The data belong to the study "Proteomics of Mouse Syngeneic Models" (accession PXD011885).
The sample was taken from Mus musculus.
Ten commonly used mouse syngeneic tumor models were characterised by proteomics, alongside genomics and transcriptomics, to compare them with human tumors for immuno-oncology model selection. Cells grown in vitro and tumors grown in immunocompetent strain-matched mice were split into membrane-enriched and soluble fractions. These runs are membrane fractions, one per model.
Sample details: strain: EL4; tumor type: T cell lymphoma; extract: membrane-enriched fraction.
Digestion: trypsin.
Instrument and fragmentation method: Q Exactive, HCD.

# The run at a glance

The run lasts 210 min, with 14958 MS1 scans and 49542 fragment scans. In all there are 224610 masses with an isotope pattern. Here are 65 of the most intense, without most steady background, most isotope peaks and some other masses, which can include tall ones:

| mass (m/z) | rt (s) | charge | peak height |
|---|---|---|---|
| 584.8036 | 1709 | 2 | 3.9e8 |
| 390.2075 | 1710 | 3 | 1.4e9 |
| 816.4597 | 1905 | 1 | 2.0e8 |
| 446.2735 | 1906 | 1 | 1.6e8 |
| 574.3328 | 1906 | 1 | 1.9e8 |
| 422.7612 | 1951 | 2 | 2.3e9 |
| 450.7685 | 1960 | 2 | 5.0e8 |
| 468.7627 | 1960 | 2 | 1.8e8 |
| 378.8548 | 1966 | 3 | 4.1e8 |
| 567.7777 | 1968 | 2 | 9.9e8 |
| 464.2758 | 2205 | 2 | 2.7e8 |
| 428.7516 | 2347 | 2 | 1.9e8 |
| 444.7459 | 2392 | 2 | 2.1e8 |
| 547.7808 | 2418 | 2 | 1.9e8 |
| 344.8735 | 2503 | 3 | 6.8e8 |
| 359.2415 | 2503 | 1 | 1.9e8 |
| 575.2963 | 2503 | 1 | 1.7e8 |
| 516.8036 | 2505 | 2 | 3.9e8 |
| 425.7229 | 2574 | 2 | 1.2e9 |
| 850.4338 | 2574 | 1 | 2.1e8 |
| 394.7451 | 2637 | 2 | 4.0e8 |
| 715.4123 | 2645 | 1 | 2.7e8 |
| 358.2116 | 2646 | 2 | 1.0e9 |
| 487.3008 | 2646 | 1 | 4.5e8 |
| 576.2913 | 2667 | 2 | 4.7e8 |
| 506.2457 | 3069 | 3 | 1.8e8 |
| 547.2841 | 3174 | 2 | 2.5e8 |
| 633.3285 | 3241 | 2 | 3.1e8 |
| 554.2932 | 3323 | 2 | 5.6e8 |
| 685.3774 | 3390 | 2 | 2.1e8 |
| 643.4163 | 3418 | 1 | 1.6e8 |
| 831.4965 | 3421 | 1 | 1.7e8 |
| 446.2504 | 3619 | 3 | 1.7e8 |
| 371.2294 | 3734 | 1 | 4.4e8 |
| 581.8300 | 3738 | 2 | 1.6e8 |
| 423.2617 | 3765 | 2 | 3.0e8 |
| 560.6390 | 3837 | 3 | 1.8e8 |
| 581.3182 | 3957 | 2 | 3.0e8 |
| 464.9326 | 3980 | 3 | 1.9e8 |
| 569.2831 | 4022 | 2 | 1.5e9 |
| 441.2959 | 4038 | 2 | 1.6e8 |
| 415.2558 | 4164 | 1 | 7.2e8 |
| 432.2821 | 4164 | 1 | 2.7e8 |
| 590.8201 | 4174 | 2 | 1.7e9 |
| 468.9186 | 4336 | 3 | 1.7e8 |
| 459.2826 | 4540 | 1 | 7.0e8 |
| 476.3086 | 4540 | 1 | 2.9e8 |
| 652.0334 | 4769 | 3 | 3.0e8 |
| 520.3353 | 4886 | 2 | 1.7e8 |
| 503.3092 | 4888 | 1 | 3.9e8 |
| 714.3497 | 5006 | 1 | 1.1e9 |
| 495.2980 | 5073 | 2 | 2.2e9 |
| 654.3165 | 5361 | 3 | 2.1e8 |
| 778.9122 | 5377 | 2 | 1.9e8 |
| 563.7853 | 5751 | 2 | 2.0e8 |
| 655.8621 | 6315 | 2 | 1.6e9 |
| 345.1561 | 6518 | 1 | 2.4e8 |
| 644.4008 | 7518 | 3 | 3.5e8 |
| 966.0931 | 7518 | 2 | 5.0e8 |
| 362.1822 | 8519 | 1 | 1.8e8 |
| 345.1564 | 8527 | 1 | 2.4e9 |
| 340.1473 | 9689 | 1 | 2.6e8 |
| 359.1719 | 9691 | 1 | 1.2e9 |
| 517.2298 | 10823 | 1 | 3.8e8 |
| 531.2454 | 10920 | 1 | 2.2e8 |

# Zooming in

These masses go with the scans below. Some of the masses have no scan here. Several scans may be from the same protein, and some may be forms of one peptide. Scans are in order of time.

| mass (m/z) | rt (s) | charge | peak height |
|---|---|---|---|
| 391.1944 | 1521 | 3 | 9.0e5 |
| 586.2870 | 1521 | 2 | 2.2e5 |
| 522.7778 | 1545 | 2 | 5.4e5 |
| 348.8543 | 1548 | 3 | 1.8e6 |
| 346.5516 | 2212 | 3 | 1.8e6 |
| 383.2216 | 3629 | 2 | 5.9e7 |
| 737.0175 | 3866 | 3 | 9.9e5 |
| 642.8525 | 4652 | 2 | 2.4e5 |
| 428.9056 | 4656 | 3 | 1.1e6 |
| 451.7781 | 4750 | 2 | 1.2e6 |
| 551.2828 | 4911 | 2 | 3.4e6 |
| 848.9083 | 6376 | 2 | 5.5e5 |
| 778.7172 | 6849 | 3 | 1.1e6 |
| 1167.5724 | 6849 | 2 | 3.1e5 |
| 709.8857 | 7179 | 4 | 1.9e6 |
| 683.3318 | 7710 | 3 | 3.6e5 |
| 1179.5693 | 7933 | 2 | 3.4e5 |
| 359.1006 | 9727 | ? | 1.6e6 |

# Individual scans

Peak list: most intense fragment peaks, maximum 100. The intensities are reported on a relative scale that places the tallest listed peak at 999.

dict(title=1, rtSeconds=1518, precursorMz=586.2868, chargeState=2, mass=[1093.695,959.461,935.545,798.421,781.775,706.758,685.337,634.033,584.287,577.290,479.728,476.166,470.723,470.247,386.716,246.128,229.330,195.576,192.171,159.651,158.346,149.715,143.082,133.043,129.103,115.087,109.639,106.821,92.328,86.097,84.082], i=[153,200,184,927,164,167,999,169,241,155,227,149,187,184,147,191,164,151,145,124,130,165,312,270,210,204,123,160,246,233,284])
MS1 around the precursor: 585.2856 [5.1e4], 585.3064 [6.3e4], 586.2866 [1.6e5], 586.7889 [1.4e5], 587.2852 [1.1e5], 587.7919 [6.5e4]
Candidate sequences:
- AAAC(+57.02)LTNGHTR (99%)
Annotated peaks: L/I immonium (86.097) | a2 (115.087) | C(cam) immonium (133.043) | b2 (143.082) | y4 (470.247) | y8-H2O++ (470.723) | y8++ (479.728) | y5 (584.287) | y6 (685.337) | y7 (798.421)

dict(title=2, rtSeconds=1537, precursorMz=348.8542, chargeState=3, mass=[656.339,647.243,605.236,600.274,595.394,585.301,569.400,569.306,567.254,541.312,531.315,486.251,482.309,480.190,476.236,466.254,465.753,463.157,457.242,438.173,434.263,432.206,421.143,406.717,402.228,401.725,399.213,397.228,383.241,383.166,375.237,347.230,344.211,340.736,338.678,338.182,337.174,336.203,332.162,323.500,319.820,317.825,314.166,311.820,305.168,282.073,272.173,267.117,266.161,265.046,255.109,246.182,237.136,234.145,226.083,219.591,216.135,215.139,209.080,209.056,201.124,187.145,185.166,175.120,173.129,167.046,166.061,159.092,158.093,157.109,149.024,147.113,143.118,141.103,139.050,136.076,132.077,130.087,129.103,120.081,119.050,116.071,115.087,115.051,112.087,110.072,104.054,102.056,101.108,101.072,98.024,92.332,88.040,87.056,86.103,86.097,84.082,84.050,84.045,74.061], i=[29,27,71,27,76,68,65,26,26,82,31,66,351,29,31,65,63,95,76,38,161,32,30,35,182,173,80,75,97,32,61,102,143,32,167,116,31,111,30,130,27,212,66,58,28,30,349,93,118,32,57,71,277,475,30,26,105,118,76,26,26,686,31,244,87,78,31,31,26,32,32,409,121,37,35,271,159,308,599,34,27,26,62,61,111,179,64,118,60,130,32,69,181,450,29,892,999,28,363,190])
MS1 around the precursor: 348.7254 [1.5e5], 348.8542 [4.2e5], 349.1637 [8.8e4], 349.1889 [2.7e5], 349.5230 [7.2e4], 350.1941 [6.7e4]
Candidate sequences:
- NQDRPSLSK (99%)
Annotated peaks: y1++ (74.061) | Q-NH3 immonium (84.045) | K-NH3 immonium (84.082) | L/I immonium (86.097) | a1 (87.056) | D immonium (88.040) | Q immonium (101.072) | K immonium (101.108) | R-NH3 immonium (112.087) | y1-H2O (129.103) | y1-NH3 (130.087) | y1 (147.113) | y2-H2O (216.135) | b2-NH3 (226.083) | y2 (234.145) | y5++ (266.161) | y6++ (344.211) | y3 (347.230) | y7++ (401.725) | y4 (434.263) | y8-NH3++ (457.242) | y8++ (465.753) | y8++ 13C (466.254) | y5 (531.315)

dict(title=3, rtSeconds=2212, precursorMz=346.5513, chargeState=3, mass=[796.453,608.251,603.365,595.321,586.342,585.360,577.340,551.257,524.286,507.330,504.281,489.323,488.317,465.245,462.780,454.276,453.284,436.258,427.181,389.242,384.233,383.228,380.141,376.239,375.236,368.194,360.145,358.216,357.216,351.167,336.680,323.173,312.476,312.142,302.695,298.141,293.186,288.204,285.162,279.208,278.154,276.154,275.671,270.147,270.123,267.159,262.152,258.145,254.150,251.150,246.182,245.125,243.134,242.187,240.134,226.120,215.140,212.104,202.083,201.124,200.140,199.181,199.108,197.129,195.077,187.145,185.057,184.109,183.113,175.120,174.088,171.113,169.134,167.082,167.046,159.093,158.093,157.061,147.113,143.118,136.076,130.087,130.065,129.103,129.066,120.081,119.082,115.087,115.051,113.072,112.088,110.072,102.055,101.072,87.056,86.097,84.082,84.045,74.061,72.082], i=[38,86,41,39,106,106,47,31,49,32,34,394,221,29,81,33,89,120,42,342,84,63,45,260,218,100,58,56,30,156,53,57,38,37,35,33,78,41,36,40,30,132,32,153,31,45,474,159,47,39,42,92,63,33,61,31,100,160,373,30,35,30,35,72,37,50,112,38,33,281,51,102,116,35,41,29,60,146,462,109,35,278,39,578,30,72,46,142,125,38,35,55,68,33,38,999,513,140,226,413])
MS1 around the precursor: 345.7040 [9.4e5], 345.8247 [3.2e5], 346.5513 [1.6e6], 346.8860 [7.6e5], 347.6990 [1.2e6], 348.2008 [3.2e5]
Candidate sequences:
- IKPNPVLEK (99%)
Annotated peaks: V immonium (72.082) | y1++ (74.061) | E-H2O immonium (84.045) | K-NH3 immonium (84.082) | L/I immonium (86.097) | N immonium (87.056) | E immonium (102.055) | y1-H2O (129.103) | y1-NH3 (130.087) | y1 (147.113) | b2 (242.187) | y2-H2O (258.145) | b5-NH3++ (267.159) | b5++ (275.671) | y2 (276.154) | y5++ (293.186) | y3 (389.242) | b4-NH3 (436.258) | b4 (453.284) | y8++ (462.780) | y4 (488.317) | y5 (585.360) | y7 (796.453)

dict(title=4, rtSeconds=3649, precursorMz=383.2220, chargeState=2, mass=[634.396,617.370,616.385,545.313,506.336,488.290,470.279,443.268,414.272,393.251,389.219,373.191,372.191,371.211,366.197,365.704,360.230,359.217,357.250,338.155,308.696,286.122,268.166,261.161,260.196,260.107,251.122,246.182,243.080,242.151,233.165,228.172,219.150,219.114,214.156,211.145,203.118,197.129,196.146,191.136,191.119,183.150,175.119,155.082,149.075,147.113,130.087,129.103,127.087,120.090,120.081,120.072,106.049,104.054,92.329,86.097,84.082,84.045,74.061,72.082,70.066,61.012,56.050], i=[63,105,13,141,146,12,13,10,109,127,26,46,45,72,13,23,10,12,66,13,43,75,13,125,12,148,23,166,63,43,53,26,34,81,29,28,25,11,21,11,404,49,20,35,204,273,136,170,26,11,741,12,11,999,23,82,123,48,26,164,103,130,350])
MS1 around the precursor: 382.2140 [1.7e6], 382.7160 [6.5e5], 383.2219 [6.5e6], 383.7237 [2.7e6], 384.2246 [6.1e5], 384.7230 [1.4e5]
Candidate sequences: unassigned

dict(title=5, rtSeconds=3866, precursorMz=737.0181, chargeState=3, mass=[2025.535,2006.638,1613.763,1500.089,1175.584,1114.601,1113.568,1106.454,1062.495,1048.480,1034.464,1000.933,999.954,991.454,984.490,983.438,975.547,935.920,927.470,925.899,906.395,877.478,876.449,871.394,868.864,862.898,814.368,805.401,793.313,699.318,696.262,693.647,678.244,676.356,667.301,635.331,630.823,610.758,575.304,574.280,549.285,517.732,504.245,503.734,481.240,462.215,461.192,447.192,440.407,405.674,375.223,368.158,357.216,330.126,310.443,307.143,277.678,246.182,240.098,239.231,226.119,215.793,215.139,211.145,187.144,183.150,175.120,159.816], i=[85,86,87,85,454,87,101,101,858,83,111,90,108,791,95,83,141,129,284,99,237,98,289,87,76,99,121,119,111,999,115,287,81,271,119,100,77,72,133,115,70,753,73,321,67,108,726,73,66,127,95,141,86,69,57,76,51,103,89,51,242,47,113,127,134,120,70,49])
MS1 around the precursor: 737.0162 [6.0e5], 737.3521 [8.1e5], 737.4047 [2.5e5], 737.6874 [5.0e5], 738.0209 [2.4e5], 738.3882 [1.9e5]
Candidate sequences:
- LPQEEGDHQIADAETAEEVK (99%)
Annotated peaks: a2 (183.150) | b2 (211.145) | internal PQ (226.119) | y2 (246.182) | y3-H2O (357.216) | y3 (375.223) | b9++ (517.732) | b10++ (574.280) | y5 (575.304) | b12++ (667.301) | y6 (676.356) | y19+++ (699.318) | y7 (805.401) | y16-NH3++ (862.898) | y16++ (871.394) | b8 (906.395) | y17++ (935.920) | y9 (991.454) | y18++ (999.954) | b9 (1034.464) | y19++ (1048.480) | y10 (1062.495) | y11 (1175.584)

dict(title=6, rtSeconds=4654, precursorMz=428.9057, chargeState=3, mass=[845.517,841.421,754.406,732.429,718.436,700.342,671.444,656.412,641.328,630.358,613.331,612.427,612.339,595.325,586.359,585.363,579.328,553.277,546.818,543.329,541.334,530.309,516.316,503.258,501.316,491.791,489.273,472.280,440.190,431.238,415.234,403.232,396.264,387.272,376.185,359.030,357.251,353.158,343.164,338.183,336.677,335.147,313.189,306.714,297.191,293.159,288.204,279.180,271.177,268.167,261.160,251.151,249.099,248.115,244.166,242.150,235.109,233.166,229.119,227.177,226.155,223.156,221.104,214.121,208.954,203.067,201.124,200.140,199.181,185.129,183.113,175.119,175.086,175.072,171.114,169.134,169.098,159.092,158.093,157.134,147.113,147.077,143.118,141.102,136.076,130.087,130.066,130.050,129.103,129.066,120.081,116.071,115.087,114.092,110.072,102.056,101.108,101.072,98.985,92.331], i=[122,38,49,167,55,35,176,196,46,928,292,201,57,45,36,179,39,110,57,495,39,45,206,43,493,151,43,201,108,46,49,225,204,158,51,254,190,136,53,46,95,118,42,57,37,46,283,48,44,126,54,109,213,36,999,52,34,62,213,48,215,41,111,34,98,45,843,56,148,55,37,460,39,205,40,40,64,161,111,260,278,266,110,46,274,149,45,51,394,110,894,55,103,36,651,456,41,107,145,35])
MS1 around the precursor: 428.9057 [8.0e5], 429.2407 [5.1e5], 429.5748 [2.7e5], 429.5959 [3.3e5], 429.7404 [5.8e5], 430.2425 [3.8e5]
Candidate sequences:
- SSQHLFLDLPK (99%)
Annotated peaks: Q immonium (101.072) | K immonium (101.108) | H immonium (110.072) | F immonium (120.081) | y1-H2O (129.103) | y1-NH3 (130.087) | a2 (147.077) | y1 (147.113) | b2 (175.072) | y2-H2O (226.155) | y2 (244.166) | internal SQH-H2O (335.147) | internal SQH (353.158) | y3 (357.251) | internal FLD (376.185) | b4 (440.190) | y4 (472.280) | internal LFLD (489.273) | y8++ (491.791) | y9-H2O++ (546.818) | b5 (553.277) | y5 (585.363) | b6 (700.342) | y6 (732.429) | y7 (845.517)

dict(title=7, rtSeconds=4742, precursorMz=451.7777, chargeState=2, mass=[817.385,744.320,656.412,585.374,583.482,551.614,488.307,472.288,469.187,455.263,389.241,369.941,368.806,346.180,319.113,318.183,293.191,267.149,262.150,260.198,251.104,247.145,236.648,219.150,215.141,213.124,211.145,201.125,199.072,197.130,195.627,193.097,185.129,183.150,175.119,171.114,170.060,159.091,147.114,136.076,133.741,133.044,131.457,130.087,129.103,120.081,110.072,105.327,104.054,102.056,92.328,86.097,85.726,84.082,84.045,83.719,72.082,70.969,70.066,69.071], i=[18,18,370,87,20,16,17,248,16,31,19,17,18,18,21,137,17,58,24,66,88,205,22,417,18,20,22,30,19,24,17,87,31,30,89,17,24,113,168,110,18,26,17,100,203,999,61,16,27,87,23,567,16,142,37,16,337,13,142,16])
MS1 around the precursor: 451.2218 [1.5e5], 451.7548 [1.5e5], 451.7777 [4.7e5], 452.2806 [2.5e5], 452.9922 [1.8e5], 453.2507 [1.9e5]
Candidate sequences:
- FVALPLSR (95%)
Annotated peaks: P immonium (70.066) | V immonium (72.082) | L/I immonium (86.097) | F immonium (120.081) | internal VA (171.114) | y1 (175.119) | internal LP-CO (183.150) | internal AL (185.129) | internal LS (201.125) | internal LP (211.145) | a2 (219.150) | y4++ (236.648) | b2 (247.145) | y2 (262.150) | y5++ (293.191) | b3 (318.183) | y4-NH3 (455.263) | y4 (472.288) | y5 (585.374) | y6 (656.412)

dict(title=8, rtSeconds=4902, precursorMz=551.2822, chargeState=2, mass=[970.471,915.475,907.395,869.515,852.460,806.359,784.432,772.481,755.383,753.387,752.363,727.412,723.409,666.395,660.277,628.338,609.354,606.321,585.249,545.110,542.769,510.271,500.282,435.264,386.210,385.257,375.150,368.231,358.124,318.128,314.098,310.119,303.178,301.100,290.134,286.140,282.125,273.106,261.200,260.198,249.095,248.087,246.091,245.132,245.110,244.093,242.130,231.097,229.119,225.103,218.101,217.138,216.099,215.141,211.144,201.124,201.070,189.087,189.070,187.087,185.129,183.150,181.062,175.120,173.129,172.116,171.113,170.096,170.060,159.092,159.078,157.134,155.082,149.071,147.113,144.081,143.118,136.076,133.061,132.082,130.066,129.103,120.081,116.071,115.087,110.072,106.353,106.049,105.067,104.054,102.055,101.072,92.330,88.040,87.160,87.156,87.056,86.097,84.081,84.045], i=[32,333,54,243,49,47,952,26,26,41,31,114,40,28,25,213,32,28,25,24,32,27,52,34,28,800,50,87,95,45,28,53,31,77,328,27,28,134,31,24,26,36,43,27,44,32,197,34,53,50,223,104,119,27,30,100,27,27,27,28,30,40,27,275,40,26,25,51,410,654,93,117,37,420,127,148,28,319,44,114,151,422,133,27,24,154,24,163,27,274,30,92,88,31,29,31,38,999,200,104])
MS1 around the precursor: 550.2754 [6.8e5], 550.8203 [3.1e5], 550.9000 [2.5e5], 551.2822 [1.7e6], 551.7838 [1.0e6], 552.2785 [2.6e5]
Candidate sequences:
- WMGVQDPIR (99%)
Annotated peaks: Q-NH3 immonium (84.045) | L/I immonium (86.097) | D immonium (88.040) | Q immonium (101.072) | M immonium (104.054) | W immonium (159.092) | y1 (175.120) | internal PI-CO (183.150) | internal MG (189.070) | internal PI (211.144) | internal QD-CO (216.099) | y4-NH3++ (242.130) | internal QD (244.093) | a2 (290.134) | b2 (318.128) | y3-NH3 (368.231) | b3 (375.150) | y3 (385.257) | y4 (500.282) | prec-NH3++ (542.769) | b5-NH3 (585.249) | y5 (628.338) | y6 (727.412) | y7 (784.432) | y8 (915.475)

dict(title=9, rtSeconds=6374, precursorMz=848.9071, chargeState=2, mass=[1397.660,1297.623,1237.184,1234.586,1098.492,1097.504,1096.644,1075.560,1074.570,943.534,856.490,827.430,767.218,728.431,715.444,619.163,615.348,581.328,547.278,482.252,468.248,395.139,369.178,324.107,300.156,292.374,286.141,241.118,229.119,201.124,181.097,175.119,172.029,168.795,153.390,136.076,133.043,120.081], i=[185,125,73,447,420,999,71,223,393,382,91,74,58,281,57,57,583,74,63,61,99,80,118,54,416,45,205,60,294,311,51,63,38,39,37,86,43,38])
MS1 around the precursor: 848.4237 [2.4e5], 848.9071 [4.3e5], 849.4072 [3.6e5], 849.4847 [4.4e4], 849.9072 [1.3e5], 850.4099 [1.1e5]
Candidate sequences:
- DLAYC(+57.02)MSQLPLTER (99%)
Annotated peaks: C(cam) immonium (133.043) | Y immonium (136.076) | y1 (175.119) | a2 (201.124) | b2 (229.119) | b3 (300.156) | internal AYC(+57.02) (395.139) | y5 (615.348) | y6 (728.431) | y7 (856.490) | y8 (943.534) | y9 (1074.570) | y10 (1234.586) | y11 (1397.660)

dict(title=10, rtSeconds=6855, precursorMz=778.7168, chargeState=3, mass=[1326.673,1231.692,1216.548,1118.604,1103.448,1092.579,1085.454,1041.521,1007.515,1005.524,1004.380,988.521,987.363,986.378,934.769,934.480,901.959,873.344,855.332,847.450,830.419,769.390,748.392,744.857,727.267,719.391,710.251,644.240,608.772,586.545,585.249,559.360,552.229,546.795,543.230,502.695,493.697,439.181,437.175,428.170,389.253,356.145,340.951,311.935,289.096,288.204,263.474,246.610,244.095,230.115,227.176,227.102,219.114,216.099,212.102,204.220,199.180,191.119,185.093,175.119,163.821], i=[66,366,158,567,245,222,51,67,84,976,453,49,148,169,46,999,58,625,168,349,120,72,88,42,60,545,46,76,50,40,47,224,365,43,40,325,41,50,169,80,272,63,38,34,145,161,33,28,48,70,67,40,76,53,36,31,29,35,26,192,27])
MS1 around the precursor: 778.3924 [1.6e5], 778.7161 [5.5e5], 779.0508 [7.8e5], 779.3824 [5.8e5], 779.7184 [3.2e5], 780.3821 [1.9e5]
Candidate sequences:
- QC(+57.02)PEETQMVLLASQC(+57.02)GLTLR (99%)
Annotated peaks: y1 (175.119) | internal LL-CO (199.180) | internal TQ-H2O (212.102) | internal SQ (216.099) | internal PE (227.102) | internal LL (227.176) | internal TQ (230.115) | y2 (288.204) | b2 (289.096) | internal PEE (356.145) | y3 (389.253) | y5 (559.360) | b5 (644.240) | y6 (719.391) | b6-H2O (727.267) | y7-NH3 (830.419) | y7 (847.450) | b7-H2O (855.332) | b7 (873.344) | y16-NH3++ (901.959) | y8 (934.480) | b8-H2O (986.378) | b8-NH3 (987.363) | b8 (1004.380) | y9 (1005.524) | b9-H2O (1085.454) | b9 (1103.448) | y10 (1118.604) | b10 (1216.548) | y11 (1231.692)

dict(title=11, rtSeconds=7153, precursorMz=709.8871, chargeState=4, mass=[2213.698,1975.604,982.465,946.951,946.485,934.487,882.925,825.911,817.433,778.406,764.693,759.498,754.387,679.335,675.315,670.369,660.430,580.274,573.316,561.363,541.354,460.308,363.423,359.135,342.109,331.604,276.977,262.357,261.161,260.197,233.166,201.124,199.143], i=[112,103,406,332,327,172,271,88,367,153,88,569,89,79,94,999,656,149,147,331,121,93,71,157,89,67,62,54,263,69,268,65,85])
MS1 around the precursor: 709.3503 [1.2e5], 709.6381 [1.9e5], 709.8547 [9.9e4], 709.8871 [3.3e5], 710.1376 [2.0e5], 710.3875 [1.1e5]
Candidate sequences:
- LFLNEDDKPHNPMVNAGAIVVTSLIK at M+1 (90%)
Annotated peaks: internal VV (199.143) | internal VT (201.124) | a2 (233.166) | y2 (260.197) | b2 (261.161) | y4 (460.308) | y5 (561.363) | y6 (660.430) | y7 (759.498) | b14++ (825.911) | b15++ (882.925) | b17++ (946.951) | b18++ (982.465)

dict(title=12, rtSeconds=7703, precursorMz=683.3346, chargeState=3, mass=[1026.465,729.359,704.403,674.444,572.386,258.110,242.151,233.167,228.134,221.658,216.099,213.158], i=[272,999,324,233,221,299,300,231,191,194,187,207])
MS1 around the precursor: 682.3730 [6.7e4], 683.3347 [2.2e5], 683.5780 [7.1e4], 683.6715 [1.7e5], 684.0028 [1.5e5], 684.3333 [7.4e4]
Candidate sequences:
- QEMLVQYLQDAYGFSQK (60%)
- another sequence or form (40%)
Annotated peaks: internal LV (213.158) | internal SQ (216.099) | internal VQ (228.134) | internal LQ (242.151) | b2 (258.110) | b6 (729.359) | y9-NH3 (1026.465)

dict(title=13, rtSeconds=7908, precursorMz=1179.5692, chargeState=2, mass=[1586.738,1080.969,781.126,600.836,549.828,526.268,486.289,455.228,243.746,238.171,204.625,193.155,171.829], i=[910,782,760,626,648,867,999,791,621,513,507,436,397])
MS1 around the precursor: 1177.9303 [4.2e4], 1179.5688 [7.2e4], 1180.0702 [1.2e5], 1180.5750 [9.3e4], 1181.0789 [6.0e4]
Candidate sequences:
- SAAATAALDPEEEWDAMLPELK (60%)
- another sequence or form (40%)
Annotated peaks: b6-H2O (455.228) | y4 (486.289) | b7-H2O (526.268) | y13 (1586.738)

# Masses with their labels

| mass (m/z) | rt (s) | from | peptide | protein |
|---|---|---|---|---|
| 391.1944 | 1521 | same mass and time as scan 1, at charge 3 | AAAC(+57.02)LTNGHTR | Cers4 |
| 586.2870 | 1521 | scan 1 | AAAC(+57.02)LTNGHTR | Cers4 |
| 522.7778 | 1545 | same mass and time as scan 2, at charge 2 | NQDRPSLSK | Cers4 |
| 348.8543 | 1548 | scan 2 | NQDRPSLSK | Cers4 |
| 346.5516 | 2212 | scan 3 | IKPNPVLEK | Cers4 |
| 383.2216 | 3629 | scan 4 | no label | - |
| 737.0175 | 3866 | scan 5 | LPQEEGDHQIADAETAEEVK | Ncapd2 |
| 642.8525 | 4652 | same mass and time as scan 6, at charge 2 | SSQHLFLDLPK | Mars1 |
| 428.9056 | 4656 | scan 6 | SSQHLFLDLPK | Mars1 |
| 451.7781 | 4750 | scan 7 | FVALPLSR | Cers4 |
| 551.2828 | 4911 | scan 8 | WMGVQDPIR | Cers4 |
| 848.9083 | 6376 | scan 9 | DLAYC(+57.02)MSQLPLTER | Ncapd2 |
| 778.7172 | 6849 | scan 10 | QC(+57.02)PEETQMVLLASQC(+57.02)GLTLR | Cers4 |
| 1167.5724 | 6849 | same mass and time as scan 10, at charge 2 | QC(+57.02)PEETQMVLLASQC(+57.02)GLTLR | Cers4 |
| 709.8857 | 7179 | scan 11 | LFLNEDDKPHNPMVNAGAIVVTSLIK at M+1 | Gls |
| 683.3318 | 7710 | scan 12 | QEMLVQYLQDAYGFSQK (uncertain) | Ncapd2, if the peptide is right |
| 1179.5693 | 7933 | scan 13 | SAAATAALDPEEEWDAMLPELK (uncertain) | Ncapd2, if the peptide is right |
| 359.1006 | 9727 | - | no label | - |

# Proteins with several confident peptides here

- Scans 1, 2, 3, 7, 8 and 10: 6 peptides of Ceramide synthase 4 (Cers4, Q9D6J1). These scans cover residues 59-75, 78-86, 93-112, 123-131 and 381-391 of its 393 residues.
- Scans 5 and 9: 2 peptides of Condensin complex subunit 1 (Ncapd2, Q8K2Z4). These scans cover residues 496-515 and 1215-1228 of its 1392 residues. Scans 12 and 13 may belong here too.